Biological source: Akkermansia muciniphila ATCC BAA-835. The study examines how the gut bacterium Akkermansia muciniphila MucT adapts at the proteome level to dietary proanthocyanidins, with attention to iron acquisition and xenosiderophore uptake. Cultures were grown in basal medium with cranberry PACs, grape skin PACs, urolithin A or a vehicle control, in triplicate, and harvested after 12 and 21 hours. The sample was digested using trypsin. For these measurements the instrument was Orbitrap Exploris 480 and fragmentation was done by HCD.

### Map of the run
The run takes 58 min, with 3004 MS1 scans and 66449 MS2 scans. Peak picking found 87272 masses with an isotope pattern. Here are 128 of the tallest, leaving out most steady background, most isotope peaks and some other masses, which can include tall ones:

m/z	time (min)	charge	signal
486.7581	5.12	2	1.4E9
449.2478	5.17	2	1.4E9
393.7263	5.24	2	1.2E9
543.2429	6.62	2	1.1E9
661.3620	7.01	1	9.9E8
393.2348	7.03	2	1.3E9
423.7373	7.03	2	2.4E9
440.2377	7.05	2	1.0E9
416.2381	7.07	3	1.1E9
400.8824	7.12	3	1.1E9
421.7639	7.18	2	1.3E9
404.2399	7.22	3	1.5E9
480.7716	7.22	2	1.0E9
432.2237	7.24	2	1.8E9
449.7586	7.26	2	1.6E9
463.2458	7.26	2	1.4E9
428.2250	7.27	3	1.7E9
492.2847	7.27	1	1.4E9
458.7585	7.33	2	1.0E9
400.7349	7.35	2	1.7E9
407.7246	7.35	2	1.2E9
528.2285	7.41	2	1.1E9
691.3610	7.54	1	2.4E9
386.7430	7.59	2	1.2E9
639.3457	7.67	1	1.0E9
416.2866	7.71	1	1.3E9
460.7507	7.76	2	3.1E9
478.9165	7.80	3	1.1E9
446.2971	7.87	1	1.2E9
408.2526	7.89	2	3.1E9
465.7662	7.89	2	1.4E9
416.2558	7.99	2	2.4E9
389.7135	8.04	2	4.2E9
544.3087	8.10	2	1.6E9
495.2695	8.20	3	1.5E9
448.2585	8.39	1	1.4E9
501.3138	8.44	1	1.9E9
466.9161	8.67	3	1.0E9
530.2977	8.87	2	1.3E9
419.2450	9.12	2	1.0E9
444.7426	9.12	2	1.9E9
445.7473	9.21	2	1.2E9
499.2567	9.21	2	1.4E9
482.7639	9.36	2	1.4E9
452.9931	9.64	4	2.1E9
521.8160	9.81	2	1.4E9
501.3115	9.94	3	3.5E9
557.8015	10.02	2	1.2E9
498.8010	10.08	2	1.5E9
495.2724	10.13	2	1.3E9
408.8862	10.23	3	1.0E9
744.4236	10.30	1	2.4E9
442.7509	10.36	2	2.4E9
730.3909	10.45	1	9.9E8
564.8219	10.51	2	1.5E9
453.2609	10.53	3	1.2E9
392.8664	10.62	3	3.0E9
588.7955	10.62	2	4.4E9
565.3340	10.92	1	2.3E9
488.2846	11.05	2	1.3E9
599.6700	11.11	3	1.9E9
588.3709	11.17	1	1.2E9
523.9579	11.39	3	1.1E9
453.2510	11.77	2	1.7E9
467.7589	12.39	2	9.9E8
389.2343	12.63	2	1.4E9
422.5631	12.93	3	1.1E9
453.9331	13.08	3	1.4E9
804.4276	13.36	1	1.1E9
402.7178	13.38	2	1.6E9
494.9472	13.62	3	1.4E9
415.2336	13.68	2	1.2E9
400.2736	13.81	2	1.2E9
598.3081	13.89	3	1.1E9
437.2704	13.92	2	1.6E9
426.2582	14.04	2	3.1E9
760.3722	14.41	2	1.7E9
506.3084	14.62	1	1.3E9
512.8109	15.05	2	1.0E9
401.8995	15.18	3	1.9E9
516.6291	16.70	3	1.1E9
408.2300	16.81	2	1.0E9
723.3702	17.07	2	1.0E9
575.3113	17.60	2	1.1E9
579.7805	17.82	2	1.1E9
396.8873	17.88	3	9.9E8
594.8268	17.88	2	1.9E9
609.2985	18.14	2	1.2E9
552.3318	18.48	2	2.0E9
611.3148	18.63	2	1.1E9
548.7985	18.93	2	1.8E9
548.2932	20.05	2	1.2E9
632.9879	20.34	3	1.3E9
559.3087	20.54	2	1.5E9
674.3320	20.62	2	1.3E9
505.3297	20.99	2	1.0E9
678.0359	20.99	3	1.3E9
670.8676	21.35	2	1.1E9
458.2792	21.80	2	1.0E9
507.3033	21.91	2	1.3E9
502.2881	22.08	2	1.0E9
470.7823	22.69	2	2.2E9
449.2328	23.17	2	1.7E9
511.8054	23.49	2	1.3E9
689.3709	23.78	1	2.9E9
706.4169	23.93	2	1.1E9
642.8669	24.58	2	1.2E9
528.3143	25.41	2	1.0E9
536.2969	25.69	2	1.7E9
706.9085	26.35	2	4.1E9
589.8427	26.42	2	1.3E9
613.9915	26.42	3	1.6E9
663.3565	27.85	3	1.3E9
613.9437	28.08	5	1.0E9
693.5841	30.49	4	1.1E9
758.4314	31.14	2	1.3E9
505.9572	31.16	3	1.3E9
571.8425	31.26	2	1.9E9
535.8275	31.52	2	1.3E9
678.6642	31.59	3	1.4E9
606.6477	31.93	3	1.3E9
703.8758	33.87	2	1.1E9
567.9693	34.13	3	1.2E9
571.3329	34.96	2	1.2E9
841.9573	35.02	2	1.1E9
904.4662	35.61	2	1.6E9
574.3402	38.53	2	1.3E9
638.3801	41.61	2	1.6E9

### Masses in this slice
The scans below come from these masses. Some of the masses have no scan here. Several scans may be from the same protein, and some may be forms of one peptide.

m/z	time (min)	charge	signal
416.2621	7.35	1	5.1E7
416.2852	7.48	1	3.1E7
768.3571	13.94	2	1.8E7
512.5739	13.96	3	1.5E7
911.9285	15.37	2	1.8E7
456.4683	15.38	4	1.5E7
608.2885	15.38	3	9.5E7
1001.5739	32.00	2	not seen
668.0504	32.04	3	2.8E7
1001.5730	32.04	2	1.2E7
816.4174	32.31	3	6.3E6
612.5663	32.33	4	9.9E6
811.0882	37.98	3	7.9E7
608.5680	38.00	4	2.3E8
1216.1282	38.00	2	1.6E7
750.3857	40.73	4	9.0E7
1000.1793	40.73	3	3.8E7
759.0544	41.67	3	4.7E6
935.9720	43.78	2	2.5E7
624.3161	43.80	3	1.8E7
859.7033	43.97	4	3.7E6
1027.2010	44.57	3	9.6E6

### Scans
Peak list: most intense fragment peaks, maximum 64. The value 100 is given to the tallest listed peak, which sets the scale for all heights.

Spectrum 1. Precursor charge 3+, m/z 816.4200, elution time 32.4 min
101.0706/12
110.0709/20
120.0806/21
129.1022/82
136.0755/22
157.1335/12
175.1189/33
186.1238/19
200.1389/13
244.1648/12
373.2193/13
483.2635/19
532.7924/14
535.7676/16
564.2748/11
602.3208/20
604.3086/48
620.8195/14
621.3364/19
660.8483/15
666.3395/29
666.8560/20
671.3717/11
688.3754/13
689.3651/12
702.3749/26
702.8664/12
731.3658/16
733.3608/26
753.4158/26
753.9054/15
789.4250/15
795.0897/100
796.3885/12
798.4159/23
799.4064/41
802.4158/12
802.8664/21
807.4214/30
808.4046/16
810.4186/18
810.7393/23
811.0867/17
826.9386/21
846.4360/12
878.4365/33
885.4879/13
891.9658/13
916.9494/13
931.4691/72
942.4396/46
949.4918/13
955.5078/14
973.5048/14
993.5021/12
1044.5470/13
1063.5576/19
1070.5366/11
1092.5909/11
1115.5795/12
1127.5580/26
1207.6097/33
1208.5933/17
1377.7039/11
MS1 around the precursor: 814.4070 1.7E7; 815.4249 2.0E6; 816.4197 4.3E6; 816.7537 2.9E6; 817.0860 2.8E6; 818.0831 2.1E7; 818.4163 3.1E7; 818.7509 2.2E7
Call: RFEKGDIFVDLGKFEGVM[Oxidation]TSR [confident, 99%]
Source protein: Transcription termination/antitermination protein NusA (nusA, B2UQQ4)
Peak assignments: 120.0806 = immonium F; 175.1189 = y1; 535.7676 = y9^2+; 564.2748 = y10^2+; 602.3208 = y6-CH4SO; 604.3086 = b10^2+; 620.8195 = y11^2+; 660.8483 = b11^2+; 689.3651 = b12^2+; 731.3658 = y7-CH4SO; 733.3608 = b6; 753.4158 = b13^2+; 795.0897 = precursor-CH4SO^3+; 810.4186 = precursor-H2O^3+; 810.7393 = precursor-NH3^3+; 826.9386 = b14^2+; 846.4360 = b7; 878.4365 = y8-CH4SO; 942.4396 = y8; 993.5021 = b8; 1063.5576 = y10-CH4SO; 1070.5366 = y9; 1092.5909 = b9; 1127.5580 = y10; 1207.6097 = b10; 1377.7039 = b12

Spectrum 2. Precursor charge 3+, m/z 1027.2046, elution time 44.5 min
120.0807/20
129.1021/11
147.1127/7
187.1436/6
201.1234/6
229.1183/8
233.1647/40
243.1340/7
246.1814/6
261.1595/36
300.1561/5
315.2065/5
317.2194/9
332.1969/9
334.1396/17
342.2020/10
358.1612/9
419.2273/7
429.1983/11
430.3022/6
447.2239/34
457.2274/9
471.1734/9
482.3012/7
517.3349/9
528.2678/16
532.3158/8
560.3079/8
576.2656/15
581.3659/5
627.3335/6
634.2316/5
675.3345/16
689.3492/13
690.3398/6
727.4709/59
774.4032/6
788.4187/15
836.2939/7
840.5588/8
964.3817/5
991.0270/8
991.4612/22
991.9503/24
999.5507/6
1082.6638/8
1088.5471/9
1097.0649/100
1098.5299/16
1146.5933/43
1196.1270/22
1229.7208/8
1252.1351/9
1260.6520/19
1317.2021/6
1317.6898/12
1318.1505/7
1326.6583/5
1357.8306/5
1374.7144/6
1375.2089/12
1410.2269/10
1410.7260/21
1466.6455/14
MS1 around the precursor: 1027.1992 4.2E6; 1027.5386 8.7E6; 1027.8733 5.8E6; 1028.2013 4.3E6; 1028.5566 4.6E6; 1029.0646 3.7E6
Call: IFADLEVVPDEEYSDKFNQIPLSLAVK [confident, 99%]
Source protein: Transcription termination/antitermination protein NusA (nusA, B2UQQ4)
Peak assignments: 120.0807 = immonium F; 129.1021 = y1-H2O; 147.1127 = y1; 201.1234 = int LS; 229.1183 = int DL; 233.1647 = a2; 243.1340 = int LE; 246.1814 = y2; 261.1595 = b2; 300.1561 = int ADL; 317.2194 = y3; 332.1969 = b3; 334.1396 = int FAD; 342.2020 = int LEV; 358.1612 = int DLE; 419.2273 = a4; 429.1983 = int ADLE; 430.3022 = y4; 447.2239 = b4; 457.2274 = int DLEV; 471.1734 = int PDEE; 482.3012 = int PLSLA; 517.3349 = y5; 532.3158 = a5; 560.3079 = b5; 581.3659 = int PLSLAV; 634.2316 = int PDEEY; 689.3492 = b6; 727.4709 = y7; 788.4187 = b7; 840.5588 = y8; 991.0270 = y17^2+; 1082.6638 = y10; 1088.5471 = y19-NH3^2+; 1097.0649 = y19^2+; 1146.5933 = y20^2+; 1196.1270 = y21^2+; 1229.7208 = y11; 1252.1351 = y22-NH3^2+; 1260.6520 = y22^2+; 1317.2021 = y23^2+; 1357.8306 = y12; 1374.7144 = y24^2+; 1375.2089 = y24^2+ iso1; 1410.2269 = y25^2+; 1410.7260 = y25^2+ iso1

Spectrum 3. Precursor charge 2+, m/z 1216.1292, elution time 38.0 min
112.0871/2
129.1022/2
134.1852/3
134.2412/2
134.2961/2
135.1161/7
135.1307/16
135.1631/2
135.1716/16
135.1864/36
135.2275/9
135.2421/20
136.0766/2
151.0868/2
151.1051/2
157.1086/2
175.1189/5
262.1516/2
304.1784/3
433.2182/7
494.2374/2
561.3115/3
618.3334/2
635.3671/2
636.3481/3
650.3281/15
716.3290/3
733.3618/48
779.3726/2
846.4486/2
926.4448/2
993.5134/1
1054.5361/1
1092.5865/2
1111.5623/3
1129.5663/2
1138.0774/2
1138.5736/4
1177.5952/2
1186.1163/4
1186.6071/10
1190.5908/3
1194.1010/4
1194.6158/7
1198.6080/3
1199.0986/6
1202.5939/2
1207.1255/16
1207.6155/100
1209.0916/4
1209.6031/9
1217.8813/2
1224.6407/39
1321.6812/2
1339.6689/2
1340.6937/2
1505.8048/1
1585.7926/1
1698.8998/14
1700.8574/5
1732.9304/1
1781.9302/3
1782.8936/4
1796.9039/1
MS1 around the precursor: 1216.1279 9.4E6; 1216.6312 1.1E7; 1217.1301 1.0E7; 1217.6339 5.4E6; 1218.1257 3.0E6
Relative to scan 1, this peptide measures about 15.99 Da lighter. Shared peaks include that scan's b6, b7, b8, b9, b10 and y1. Shifted by that mass: scan 1's y8 to 926.4448, y9 to 1054.5361, y10 to 1111.5623.
Call: RFEKGDIFVDLGKFEGVMTSR [confident, 99%]
Source protein: Transcription termination/antitermination protein NusA (nusA, B2UQQ4)
Peak assignments: 112.0871 = immonium R-NH3; 157.1086 = y1-H2O; 175.1189 = y1; 262.1516 = y2; 304.1784 = b2; 433.2182 = b3; 494.2374 = y4; 561.3115 = b4; 618.3334 = b5; 650.3281 = y6; 716.3290 = b6-NH3; 733.3618 = b6; 779.3726 = y7; 846.4486 = b7; 926.4448 = y8; 993.5134 = b8; 1054.5361 = y9; 1092.5865 = b9; 1111.5623 = y10; 1129.5663 = y20-NH3^2+; 1138.0774 = y20^2+; 1138.5736 = y20^2+ iso1; 1190.5908 = b10-NH3; 1207.1255 = precursor-H2O^2+; 1207.6155 = b10; 1224.6407 = y11; 1321.6812 = y12-H2O; 1339.6689 = y12; 1505.8048 = b13; 1585.7926 = y14; 1698.8998 = y15; 1781.9302 = b15; 1796.9039 = y16-NH3

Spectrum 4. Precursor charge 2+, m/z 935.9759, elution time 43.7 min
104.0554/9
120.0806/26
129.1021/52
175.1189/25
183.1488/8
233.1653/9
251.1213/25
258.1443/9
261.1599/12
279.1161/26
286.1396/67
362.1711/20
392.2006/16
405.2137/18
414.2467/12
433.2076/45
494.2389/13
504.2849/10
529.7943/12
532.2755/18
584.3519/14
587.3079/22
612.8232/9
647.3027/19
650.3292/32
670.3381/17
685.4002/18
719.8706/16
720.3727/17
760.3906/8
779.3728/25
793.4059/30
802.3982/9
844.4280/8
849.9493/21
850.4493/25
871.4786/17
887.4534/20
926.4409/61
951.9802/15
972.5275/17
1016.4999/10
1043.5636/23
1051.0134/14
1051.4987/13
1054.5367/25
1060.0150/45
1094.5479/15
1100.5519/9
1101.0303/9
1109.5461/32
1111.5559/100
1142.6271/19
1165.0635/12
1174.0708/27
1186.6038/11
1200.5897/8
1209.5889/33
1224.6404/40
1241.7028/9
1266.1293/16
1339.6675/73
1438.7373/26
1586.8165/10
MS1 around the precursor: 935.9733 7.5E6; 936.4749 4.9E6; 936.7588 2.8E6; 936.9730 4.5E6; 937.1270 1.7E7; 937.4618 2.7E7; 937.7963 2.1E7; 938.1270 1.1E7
Compared with scan 3, the neutral mass is about 560.31 Da lighter. The peaks in common include that scan's y4, y6, y7, y8, y9, y10, y11 and y12. Moved by the same mass: scan 3's b7 to 286.1396 (b3 here), b8 to 433.2076 (b4 here), b9 to 532.2755 (b5 here), b10 to 647.3027 (b6 here).
Call: GDIFVDLGKFEGVMTSR [confident, 99%]
Source protein: Transcription termination/antitermination protein NusA (nusA, B2UQQ4)
Peak assignments: 120.0806 = immonium F; 175.1189 = y1; 233.1653 = int IF-CO; 258.1443 = a3; 261.1599 = int IF; 286.1396 = b3; 362.1711 = int FVD; 405.2137 = a4; 433.2076 = b4; 494.2389 = y4; 504.2849 = a5; 532.2755 = b5; 612.8232 = y11^2+; 647.3027 = b6; 650.3292 = y6; 670.3381 = y12^2+; 719.8706 = y13^2+; 720.3727 = y13^2+ iso1; 760.3906 = b7; 779.3728 = y7; 793.4059 = y14^2+; 849.9493 = y15^2+; 850.4493 = y15^2+ iso1; 926.4409 = y8; 1054.5367 = y9; 1111.5559 = y10; 1224.6404 = y11; 1339.6675 = y12; 1438.7373 = y13

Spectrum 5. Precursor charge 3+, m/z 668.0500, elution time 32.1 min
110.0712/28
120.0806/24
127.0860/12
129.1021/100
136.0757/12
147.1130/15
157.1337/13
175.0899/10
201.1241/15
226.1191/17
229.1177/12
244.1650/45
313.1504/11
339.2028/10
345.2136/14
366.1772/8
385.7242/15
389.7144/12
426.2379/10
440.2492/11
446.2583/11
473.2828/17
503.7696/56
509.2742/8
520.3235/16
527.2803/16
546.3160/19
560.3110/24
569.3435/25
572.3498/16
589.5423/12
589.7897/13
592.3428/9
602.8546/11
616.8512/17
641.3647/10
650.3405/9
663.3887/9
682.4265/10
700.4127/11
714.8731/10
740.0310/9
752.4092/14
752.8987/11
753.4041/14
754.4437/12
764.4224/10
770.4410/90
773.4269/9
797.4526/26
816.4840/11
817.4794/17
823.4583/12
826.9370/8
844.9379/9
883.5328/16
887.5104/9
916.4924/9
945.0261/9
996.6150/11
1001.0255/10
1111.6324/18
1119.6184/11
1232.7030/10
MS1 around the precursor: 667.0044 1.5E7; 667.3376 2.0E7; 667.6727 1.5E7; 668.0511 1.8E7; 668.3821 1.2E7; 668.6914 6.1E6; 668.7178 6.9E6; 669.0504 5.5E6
Call: LDKNAVLHDLLPTNITPK [confident, 99%]
Source protein: Transcription termination/antitermination protein NusA (nusA, B2UQQ4)
Peak assignments: 110.0712 = immonium H; 129.1021 = y1-H2O; 147.1130 = y1; 201.1241 = a2; 229.1177 = b2; 244.1650 = y2; 313.1504 = int PTN; 339.2028 = b3-H2O; 345.2136 = y3; 366.1772 = int LHD; 385.7242 = y7^2+; 426.2379 = int LPTN; 446.2583 = b8^2+; 503.7696 = b9^2+; 527.2803 = int PTNIT; 560.3110 = b10^2+; 572.3498 = y5; 616.8512 = b11^2+; 641.3647 = b6; 753.4041 = y7-NH3; 754.4437 = b7; 764.4224 = b14-NH3^2+; 770.4410 = y7; 823.4583 = y15^2+; 883.5328 = y8; 887.5104 = y16^2+; 945.0261 = y17^2+; 996.6150 = y9; 1111.6324 = y10; 1119.6184 = b10; 1232.7030 = b11

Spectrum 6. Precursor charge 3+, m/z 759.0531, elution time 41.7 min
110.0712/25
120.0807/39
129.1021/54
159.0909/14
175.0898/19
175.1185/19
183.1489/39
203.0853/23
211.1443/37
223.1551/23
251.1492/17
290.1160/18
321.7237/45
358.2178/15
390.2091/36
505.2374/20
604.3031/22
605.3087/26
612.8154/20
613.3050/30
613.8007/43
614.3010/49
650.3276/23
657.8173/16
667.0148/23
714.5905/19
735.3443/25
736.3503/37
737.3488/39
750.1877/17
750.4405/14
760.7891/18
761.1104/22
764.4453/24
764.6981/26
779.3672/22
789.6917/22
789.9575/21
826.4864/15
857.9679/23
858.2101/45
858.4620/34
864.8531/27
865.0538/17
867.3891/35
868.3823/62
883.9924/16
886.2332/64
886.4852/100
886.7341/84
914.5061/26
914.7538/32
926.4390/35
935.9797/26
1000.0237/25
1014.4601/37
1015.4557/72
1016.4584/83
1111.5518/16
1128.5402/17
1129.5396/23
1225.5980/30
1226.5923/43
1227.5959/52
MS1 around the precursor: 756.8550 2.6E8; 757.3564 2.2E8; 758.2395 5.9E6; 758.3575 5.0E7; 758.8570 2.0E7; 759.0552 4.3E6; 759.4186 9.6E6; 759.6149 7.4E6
Relative to scan 3, this peptide measures about 156.11 Da lighter. Shared peaks include that scan's y1, y6, y7, y8 and y10.
Call: FEKGDIFVDLGKFEGVMTSR [probable, 90%]
Source protein: Transcription termination/antitermination protein NusA (nusA, B2UQQ4)
Peak assignments: 120.0807 = immonium F; 175.1185 = y1; 604.3031 = y11-NH3^2+; 612.8154 = y11^2+; 650.3276 = y6; 667.0148 = y18^3+; 779.3672 = y7; 926.4390 = y8; 935.9797 = y17^2+; 1000.0237 = y18^2+; 1111.5518 = y10

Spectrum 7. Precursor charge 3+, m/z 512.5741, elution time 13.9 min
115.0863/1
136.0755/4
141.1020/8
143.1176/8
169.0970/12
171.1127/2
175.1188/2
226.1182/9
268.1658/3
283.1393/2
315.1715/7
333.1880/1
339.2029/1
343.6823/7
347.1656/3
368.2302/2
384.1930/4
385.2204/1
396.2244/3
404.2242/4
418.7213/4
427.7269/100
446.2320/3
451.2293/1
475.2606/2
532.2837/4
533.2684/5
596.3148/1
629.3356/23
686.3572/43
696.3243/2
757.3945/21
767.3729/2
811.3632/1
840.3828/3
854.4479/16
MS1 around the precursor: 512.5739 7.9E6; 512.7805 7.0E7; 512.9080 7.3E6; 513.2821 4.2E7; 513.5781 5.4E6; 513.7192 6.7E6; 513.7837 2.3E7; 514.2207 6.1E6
Call: ERVPNEDYSVGDR [probable, 90%]
Source protein: Transcription termination/antitermination protein NusA (nusA, B2UQQ4)
Peak assignments: 136.0755 = immonium Y; 175.1188 = y1; 347.1656 = y3; 385.2204 = b3; 446.2320 = y4; 533.2684 = y5; 596.3148 = b5; 696.3243 = y6; 811.3632 = y7; 840.3828 = b7
Probable co-eluting peptide: GLPAGPGAATGR, charge 2, m/z 512.78; its peaks: 171.1127 = b2; 268.1658 = b3; 333.1880 = y3; 339.2029 = b4; 396.2244 = b5; 404.2242 = y4; 475.2606 = y5; 532.2837 = y6; 629.3356 = y7; 686.3572 = y8; 757.3945 = y9; 854.4479 = y10

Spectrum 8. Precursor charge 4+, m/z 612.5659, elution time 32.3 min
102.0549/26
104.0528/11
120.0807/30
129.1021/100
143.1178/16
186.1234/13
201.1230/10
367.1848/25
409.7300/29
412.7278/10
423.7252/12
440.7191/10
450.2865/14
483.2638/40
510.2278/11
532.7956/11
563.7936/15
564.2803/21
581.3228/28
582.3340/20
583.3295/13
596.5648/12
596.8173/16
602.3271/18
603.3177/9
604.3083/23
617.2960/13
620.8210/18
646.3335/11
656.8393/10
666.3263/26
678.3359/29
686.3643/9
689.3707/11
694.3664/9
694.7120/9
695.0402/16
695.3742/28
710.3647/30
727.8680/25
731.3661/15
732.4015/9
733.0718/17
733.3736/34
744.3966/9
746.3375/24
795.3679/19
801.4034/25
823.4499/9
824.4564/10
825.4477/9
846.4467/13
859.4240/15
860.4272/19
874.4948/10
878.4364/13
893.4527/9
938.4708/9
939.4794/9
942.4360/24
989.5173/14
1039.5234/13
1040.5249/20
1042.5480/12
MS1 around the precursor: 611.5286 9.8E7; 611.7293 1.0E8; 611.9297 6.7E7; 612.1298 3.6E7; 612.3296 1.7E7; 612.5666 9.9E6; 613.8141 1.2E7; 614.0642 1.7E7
The same neutral mass as scan 1, at another charge and at about the same time. Shared peaks include that scan's b7, b10^2+, y8, y10^2+ and y11^2+.
Call: RFEKGDIFVDLGKFEGVM[Oxidation]TSR [confident, 99%]
Source protein: Transcription termination/antitermination protein NusA (nusA, B2UQQ4)
Peak assignments: 102.0549 = immonium E; 104.0528 = immonium M; 120.0807 = immonium F; 367.1848 = b6^2+; 423.7252 = b7^2+; 564.2803 = y10^2+; 596.5648 = precursor-CH4SO^4+; 596.8173 = precursor-CH4SO^4+ iso1; 602.3271 = y6-CH4SO; 604.3083 = b10^2+; 620.8210 = y11^2+; 646.3335 = y12-CH4SO^2+; 666.3263 = y6; 678.3359 = y12^2+; 727.8680 = y13^2+; 731.3661 = y7-CH4SO; 744.3966 = b13-H2O^2+; 795.3679 = y7; 801.4034 = y14^2+; 846.4467 = b7; 878.4364 = y8-CH4SO; 942.4360 = y8

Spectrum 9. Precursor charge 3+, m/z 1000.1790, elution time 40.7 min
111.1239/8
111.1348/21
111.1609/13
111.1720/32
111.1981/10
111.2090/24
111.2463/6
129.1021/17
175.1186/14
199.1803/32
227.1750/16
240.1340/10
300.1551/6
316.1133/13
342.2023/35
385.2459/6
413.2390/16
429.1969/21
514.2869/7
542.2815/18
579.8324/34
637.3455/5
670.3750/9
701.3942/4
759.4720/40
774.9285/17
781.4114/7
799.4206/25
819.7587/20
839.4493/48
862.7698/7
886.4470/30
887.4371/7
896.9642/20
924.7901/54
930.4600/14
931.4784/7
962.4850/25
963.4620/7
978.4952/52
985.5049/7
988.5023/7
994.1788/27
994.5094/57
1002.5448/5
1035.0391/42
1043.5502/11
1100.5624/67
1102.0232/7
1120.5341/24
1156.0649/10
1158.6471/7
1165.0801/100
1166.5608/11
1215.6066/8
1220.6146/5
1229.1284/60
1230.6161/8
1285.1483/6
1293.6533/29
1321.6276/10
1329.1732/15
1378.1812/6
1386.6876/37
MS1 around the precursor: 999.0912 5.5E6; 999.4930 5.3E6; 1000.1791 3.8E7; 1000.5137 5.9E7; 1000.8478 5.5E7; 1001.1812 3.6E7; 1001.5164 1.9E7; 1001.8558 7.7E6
Call: LLDAEKEMLYDEFKDRAGDLVTGTIR [confident, 99%]
Source protein: Transcription termination/antitermination protein NusA (nusA, B2UQQ4)
Peak assignments: 175.1186 = y1; 199.1803 = a2; 227.1750 = b2; 300.1551 = int LDA; 316.1133 = int DAE; 342.2023 = b3; 385.2459 = a4; 413.2390 = b4; 429.1969 = int LDAE; 514.2869 = a5; 542.2815 = b5; 579.8324 = y11^2+; 637.3455 = y12^2+; 670.3750 = b6; 701.3942 = y13^2+; 759.4720 = y7; 774.9285 = y14^2+; 781.4114 = b7-H2O; 799.4206 = b7; 839.4493 = y15^2+; 886.4470 = y23^3+; 896.9642 = y16^2+; 924.7901 = y24^3+; 930.4600 = b8; 962.4850 = y25^3+; 978.4952 = y17^2+; 994.1788 = precursor-H2O^3+; 994.5094 = precursor-NH3^3+; 1035.0391 = y18^2+; 1043.5502 = b9; 1100.5624 = y19^2+; 1120.5341 = b19^2+; 1156.0649 = y20-H2O^2+; 1158.6471 = y11; 1165.0801 = y20^2+; 1220.6146 = y21-NH3^2+; 1229.1284 = y21^2+; 1285.1483 = y22-NH3^2+; 1293.6533 = y22^2+; 1321.6276 = b11; 1329.1732 = y23^2+; 1378.1812 = y24-NH3^2+; 1386.6876 = y24^2+

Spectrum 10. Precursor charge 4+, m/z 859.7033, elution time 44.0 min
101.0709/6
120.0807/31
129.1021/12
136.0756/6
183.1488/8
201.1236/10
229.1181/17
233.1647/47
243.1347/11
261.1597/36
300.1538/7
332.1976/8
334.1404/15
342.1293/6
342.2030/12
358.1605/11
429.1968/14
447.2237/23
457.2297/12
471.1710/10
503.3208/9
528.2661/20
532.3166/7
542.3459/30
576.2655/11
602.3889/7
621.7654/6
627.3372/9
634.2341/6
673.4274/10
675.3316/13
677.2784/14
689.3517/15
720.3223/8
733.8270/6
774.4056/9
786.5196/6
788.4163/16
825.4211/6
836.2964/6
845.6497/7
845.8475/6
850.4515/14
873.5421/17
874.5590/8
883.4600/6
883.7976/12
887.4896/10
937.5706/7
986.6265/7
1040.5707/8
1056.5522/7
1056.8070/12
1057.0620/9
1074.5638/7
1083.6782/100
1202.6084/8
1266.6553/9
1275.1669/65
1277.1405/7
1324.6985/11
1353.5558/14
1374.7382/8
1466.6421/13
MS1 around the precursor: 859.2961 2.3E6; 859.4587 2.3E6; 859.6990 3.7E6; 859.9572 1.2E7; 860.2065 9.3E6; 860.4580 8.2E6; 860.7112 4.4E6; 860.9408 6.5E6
Relative to scan 2, this peptide measures about 356.19 Da heavier. Recurring here: scan 2's b2, b3, b4, b6 and b7. Moved by the same mass, divided by the ion's charge: scan 2's y3 to 673.4274 (y6 here), y5 to 873.5421 (y8 here), y7 to 1083.6782 (y10 here), y19^2+ to 1275.1669 (y22^2+ here), y20^2+ to 1324.6985 (y23^2+ here).
Call: IFADLEVVPDEEYSDKFNQIPLSLAVKLDK [probable, 90%]
Source protein: Transcription termination/antitermination protein NusA (nusA, B2UQQ4)
Peak assignments: 101.0709 = immonium Q; 120.0807 = immonium F; 129.1021 = y1-H2O; 136.0756 = immonium Y; 201.1236 = int LS; 229.1181 = int DL; 233.1647 = a2; 243.1347 = int LE; 261.1597 = b2; 300.1538 = int ADL; 332.1976 = b3; 334.1404 = int FAD; 342.1293 = int PDE; 342.2030 = int LEV; 358.1605 = int DLE; 429.1968 = int ADLE; 447.2237 = b4; 457.2297 = int DLEV; 471.1710 = int PDEE; 503.3208 = y4; 542.3459 = y10^2+; 602.3889 = y5; 634.2341 = int PDEEY; 673.4274 = y6; 689.3517 = b6; 786.5196 = y7; 788.4163 = b7; 850.4515 = y22^3+; 873.5421 = y8; 883.4600 = y23^3+; 883.7976 = y23^3+ iso1; 887.4896 = b8; 986.6265 = y9; 1083.6782 = y10; 1266.6553 = y22-NH3^2+; 1275.1669 = y22^2+; 1324.6985 = y23^2+

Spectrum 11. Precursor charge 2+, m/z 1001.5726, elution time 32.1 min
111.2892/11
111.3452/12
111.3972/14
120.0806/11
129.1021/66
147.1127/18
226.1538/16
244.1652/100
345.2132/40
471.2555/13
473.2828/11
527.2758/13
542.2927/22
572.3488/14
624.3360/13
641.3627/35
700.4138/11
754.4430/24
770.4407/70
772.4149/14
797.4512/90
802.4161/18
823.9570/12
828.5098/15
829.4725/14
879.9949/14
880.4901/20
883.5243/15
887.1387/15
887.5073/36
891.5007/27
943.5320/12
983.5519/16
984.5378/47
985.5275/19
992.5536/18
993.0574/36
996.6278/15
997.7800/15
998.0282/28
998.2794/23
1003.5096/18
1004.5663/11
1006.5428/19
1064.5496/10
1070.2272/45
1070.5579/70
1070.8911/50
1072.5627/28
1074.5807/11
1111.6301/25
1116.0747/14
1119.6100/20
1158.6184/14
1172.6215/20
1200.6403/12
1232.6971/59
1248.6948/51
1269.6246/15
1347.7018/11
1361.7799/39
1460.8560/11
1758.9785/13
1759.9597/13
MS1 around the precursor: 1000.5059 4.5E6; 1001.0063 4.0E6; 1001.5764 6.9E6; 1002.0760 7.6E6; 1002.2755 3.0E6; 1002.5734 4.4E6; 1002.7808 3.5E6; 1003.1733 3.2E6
The same neutral mass as scan 5, at another charge and at about the same time. The peaks in common include that scan's y1, y2, y3, y5, y7, y8, y10 and y16^2+.
Call: LDKNAVLHDLLPTNITPK [confident, 99%]
Source protein: Transcription termination/antitermination protein NusA (nusA, B2UQQ4)
Peak assignments: 129.1021 = y1-H2O; 147.1127 = y1; 226.1538 = y2-H2O; 244.1652 = y2; 345.2132 = y3; 471.2555 = b4; 542.2927 = b5; 572.3488 = y5; 624.3360 = b6-NH3; 641.3627 = b6; 754.4430 = b7; 770.4407 = y7; 829.4725 = b15^2+; 879.9949 = b16^2+; 880.4901 = b16^2+ iso1; 883.5243 = y8; 887.5073 = y16^2+; 891.5007 = b8; 992.5536 = precursor-H2O^2+; 993.0574 = precursor-NH3^2+; 1006.5428 = b9; 1111.6301 = y10; 1119.6100 = b10; 1232.6971 = b11; 1248.6948 = y11; 1361.7799 = y12; 1460.8560 = y13; 1758.9785 = b16

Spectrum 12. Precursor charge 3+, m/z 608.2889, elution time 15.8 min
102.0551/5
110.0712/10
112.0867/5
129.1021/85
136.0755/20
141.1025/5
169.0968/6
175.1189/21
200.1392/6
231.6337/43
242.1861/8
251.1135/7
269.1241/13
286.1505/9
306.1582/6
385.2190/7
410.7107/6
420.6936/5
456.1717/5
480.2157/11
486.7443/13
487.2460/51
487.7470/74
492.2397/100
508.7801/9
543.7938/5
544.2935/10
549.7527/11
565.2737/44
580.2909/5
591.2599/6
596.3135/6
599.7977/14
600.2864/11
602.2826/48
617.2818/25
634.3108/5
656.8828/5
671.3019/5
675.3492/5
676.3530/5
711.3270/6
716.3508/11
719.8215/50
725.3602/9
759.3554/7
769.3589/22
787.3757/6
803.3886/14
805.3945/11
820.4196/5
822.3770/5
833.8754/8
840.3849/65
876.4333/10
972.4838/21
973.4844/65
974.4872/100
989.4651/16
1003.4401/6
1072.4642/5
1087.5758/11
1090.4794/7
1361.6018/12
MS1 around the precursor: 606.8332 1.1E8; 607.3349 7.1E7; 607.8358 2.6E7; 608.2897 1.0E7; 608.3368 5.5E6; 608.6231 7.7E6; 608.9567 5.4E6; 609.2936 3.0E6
Relative to scan 7, this peptide measures about 287.14 Da heavier. The peaks in common include that scan's b3, b5, b7 and y1. Shifted by that mass: that scan's y3 to 634.3108 (y5 here), y5 to 820.4196 (y7 here).
Call: ERVPNEDYSVGDRMR [confident, 99%]
Source protein: Transcription termination/antitermination protein NusA (nusA, B2UQQ4)
Peak assignments: 102.0551 = a1; 112.0867 = immonium R-NH3; 136.0755 = immonium Y; 175.1189 = y1; 231.6337 = y3^2+; 269.1241 = b2-NH3; 286.1505 = b2; 306.1582 = y2; 385.2190 = b3; 410.7107 = y7^2+; 420.6936 = b7^2+; 456.1717 = int PNED; 480.2157 = y12^3+; 492.2397 = y8^2+; 549.7527 = y9^2+; 565.2737 = y14^3+; 596.3135 = b5; 602.2826 = precursor-H2O^3+; 617.2818 = y5-NH3; 634.3108 = y5; 671.3019 = y11^2+; 716.3508 = y6-NH3; 719.8215 = y12^2+; 725.3602 = b6; 759.3554 = b13^2+; 769.3589 = y13^2+; 803.3886 = y7-NH3; 820.4196 = y7; 822.3770 = b7-H2O; 840.3849 = b7; 1003.4401 = b8; 1072.4642 = b9-H2O; 1090.4794 = b9; 1361.6018 = b12

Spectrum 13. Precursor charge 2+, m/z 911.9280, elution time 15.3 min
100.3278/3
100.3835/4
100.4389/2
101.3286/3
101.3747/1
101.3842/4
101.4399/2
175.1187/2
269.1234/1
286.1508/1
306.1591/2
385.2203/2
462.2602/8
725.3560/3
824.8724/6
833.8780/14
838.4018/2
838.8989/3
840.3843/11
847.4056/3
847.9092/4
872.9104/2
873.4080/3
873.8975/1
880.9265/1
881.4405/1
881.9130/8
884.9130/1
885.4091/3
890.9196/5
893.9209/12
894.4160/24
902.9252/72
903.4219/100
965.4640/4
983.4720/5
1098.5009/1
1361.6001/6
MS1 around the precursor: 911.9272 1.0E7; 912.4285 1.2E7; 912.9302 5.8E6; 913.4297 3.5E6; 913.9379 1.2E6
Same neutral mass as scan 12, in a different charge state and at about the same time. Recurring here: that scan's b2, b3, b6, b7, b12, y1 and y2.
Call: ERVPNEDYSVGDRMR [confident, 99%]
Source protein: Transcription termination/antitermination protein NusA (nusA, B2UQQ4)
Peak assignments: 175.1187 = y1; 269.1234 = b2-NH3; 286.1508 = b2; 306.1591 = y2; 385.2203 = b3; 462.2602 = y3; 725.3560 = b6; 824.8724 = b14^2+; 838.4018 = y14-H2O^2+; 838.8989 = y14-NH3^2+; 840.3843 = b7; 847.4056 = y14^2+; 847.9092 = y14^2+ iso1; 902.9252 = precursor-H2O^2+; 903.4219 = precursor-NH3^2+; 965.4640 = y8-H2O; 983.4720 = y8; 1098.5009 = y9; 1361.6001 = b12

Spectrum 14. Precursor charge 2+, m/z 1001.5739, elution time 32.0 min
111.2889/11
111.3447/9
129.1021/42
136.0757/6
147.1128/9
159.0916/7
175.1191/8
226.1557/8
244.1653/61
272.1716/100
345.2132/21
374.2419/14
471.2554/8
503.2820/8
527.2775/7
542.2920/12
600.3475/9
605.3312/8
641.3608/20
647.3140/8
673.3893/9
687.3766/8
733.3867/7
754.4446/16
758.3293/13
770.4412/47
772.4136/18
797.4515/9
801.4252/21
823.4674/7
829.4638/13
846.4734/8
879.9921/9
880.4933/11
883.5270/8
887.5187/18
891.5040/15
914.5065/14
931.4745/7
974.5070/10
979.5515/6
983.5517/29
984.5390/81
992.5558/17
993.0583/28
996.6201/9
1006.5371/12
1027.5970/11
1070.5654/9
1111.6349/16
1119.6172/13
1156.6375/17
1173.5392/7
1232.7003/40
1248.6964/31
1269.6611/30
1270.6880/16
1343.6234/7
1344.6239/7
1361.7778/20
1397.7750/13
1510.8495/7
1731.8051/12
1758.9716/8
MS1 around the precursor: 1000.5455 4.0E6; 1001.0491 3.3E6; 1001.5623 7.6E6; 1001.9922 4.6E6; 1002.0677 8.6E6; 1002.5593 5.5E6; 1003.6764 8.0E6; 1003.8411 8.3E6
Same precursor as scan 11 and at about the same time. Shared peaks include that scan's y2, y3, y7, y8, y10, y11, y12 and y16^2+.
Call: LDKNAVLHDLLPTNITPK [confident, 99%]
Source protein: Transcription termination/antitermination protein NusA (nusA, B2UQQ4)
Peak assignments: 129.1021 = y1-H2O; 147.1128 = y1; 226.1557 = y2-H2O; 244.1653 = y2; 345.2132 = y3; 471.2554 = b4; 542.2920 = b5; 641.3608 = b6; 673.3893 = y6; 754.4446 = b7; 770.4412 = y7; 823.4674 = y15^2+; 829.4638 = b15^2+; 879.9921 = b16^2+; 880.4933 = b16^2+ iso1; 883.5270 = y8; 887.5187 = y16^2+; 891.5040 = b8; 992.5558 = precursor-H2O^2+; 993.0583 = precursor-NH3^2+; 1006.5371 = b9; 1111.6349 = y10; 1119.6172 = b10; 1232.7003 = b11; 1248.6964 = y11; 1361.7778 = y12; 1758.9716 = b16

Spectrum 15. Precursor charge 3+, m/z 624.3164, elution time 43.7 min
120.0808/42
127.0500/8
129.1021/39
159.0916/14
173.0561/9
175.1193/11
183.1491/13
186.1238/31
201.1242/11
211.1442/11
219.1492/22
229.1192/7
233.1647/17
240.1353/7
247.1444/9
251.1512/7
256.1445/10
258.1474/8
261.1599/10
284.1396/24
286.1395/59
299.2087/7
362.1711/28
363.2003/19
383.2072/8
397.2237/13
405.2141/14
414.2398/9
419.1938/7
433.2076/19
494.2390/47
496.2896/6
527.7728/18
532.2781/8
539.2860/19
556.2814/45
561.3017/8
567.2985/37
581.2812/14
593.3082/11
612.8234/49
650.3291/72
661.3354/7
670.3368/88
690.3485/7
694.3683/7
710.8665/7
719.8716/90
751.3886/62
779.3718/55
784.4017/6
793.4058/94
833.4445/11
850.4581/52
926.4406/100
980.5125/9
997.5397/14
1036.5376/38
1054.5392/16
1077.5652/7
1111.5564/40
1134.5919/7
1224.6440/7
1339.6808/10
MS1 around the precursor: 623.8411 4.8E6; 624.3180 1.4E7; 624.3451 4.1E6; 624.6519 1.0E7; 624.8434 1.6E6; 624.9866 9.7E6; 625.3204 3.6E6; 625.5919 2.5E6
The same neutral mass as scan 4, in a different charge state and at about the same time. Recurring here: that scan's y8, y9, y10, y11, y11^2+, y12^2+, y13^2+ and y14^2+.
Call: GDIFVDLGKFEGVMTSR [confident, 99%]
Source protein: Transcription termination/antitermination protein NusA (nusA, B2UQQ4)
Peak assignments: 120.0808 = immonium F; 173.0561 = b2; 175.1193 = y1; 186.1238 = int GK; 201.1242 = int DI-CO; 219.1492 = int FV-CO; 229.1192 = int DI; 233.1647 = int IF-CO; 247.1444 = int FV; 258.1474 = a3; 261.1599 = int IF; 286.1395 = b3; 299.2087 = int LGK; 362.1711 = int FVD; 363.2003 = y3; 405.2141 = a4; 419.1938 = int VMTS; 433.2076 = b4; 494.2390 = y4; 527.7728 = y9^2+; 532.2781 = b5; 556.2814 = y10^2+; 593.3082 = y5; 612.8234 = y11^2+; 650.3291 = y6; 661.3354 = y12-H2O^2+; 670.3368 = y12^2+; 710.8665 = y13-H2O^2+; 719.8716 = y13^2+; 779.3718 = y7; 784.4017 = y14-H2O^2+; 793.4058 = y14^2+; 926.4406 = y8; 1054.5392 = y9; 1111.5564 = y10; 1224.6440 = y11
Probable co-eluting peptide: LPWVGIGWYR, charge 2, m/z 623.84; its peaks: 211.1442 = b2; 397.2237 = b3; 496.2896 = b4; 581.2812 = y4; 694.3683 = y5; 751.3886 = y6; 850.4581 = y7; 1036.5376 = y8

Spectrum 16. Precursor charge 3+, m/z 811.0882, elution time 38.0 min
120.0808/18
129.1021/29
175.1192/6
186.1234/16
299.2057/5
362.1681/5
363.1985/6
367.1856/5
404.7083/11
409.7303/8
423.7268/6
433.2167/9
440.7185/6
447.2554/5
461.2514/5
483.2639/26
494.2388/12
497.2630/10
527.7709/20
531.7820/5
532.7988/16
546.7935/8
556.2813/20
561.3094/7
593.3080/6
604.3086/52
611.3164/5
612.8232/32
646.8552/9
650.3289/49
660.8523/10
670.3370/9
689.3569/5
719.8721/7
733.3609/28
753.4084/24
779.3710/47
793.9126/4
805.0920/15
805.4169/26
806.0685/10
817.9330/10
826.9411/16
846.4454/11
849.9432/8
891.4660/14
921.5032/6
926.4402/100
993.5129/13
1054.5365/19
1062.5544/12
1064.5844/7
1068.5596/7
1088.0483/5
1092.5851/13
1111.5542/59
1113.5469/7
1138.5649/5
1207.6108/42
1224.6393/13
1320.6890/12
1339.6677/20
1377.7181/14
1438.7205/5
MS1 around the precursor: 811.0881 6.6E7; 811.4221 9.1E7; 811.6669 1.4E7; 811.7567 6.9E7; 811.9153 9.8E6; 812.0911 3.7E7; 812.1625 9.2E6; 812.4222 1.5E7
Same neutral mass as scan 3, in a different charge state and at about the same time. The peaks in common include scan 3's y4, y6, y7, y8, y9, y10, y11 and y12.
Call: RFEKGDIFVDLGKFEGVMTSR [confident, 99%]
Source protein: Transcription termination/antitermination protein NusA (nusA, B2UQQ4)
Peak assignments: 120.0808 = immonium F; 175.1192 = y1; 186.1234 = int KG; 299.2057 = int LGK; 362.1681 = int FVD; 363.1985 = y3; 367.1856 = b6^2+; 423.7268 = b7^2+; 433.2167 = b3; 494.2388 = y4; 497.2630 = b8^2+; 527.7709 = y9^2+; 546.7935 = b9^2+; 556.2813 = y10^2+; 561.3094 = b4; 593.3080 = y5; 604.3086 = b10^2+; 612.8232 = y11^2+; 650.3289 = y6; 660.8523 = b11^2+; 670.3370 = y12^2+; 689.3569 = b12^2+; 719.8721 = y13^2+; 733.3609 = b6; 753.4084 = b13^2+; 779.3710 = y7; 805.4169 = precursor-NH3^3+; 817.9330 = b14-H2O^2+; 826.9411 = b14^2+; 846.4454 = b7; 849.9432 = y15^2+; 891.4660 = b15^2+; 926.4402 = y8; 993.5129 = b8; 1054.5365 = y9; 1064.5844 = a9; 1092.5851 = b9; 1111.5542 = y10; 1207.6108 = b10; 1224.6393 = y11; 1320.6890 = b11; 1339.6677 = y12; 1377.7181 = b12

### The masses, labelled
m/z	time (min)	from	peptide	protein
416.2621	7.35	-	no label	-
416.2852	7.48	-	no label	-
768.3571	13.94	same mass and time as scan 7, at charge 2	ERVPNEDYSVGDR	nusA
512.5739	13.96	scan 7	ERVPNEDYSVGDR	nusA
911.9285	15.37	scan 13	ERVPNEDYSVGDRMR	nusA
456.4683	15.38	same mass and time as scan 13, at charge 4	ERVPNEDYSVGDRMR	nusA
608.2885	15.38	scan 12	ERVPNEDYSVGDRMR	nusA
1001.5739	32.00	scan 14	LDKNAVLHDLLPTNITPK	nusA
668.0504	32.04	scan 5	LDKNAVLHDLLPTNITPK	nusA
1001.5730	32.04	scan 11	LDKNAVLHDLLPTNITPK	nusA
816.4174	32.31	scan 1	RFEKGDIFVDLGKFEGVM[Oxidation]TSR	nusA
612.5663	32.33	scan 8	RFEKGDIFVDLGKFEGVM[Oxidation]TSR	nusA
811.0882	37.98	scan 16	RFEKGDIFVDLGKFEGVMTSR	nusA
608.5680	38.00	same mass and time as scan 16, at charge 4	RFEKGDIFVDLGKFEGVMTSR	nusA
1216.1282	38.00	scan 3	RFEKGDIFVDLGKFEGVMTSR	nusA
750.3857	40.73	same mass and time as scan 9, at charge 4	LLDAEKEMLYDEFKDRAGDLVTGTIR	nusA
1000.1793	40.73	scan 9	LLDAEKEMLYDEFKDRAGDLVTGTIR	nusA
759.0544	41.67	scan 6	FEKGDIFVDLGKFEGVMTSR	nusA
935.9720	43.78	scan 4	GDIFVDLGKFEGVMTSR	nusA
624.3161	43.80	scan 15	GDIFVDLGKFEGVMTSR	nusA
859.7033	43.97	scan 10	IFADLEVVPDEEYSDKFNQIPLSLAVKLDK	nusA
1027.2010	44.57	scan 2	IFADLEVVPDEEYSDKFNQIPLSLAVK	nusA

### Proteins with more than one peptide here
- Scans 1, 2, 3, 4, 5, 6, 7, 8, 9, 10, 11, 12, 13, 14, 15 and 16: 9 peptides of Transcription termination/antitermination protein NusA (nusA, B2UQQ4). These scans cover residues 61-105 and 123-184 of its 431 residues.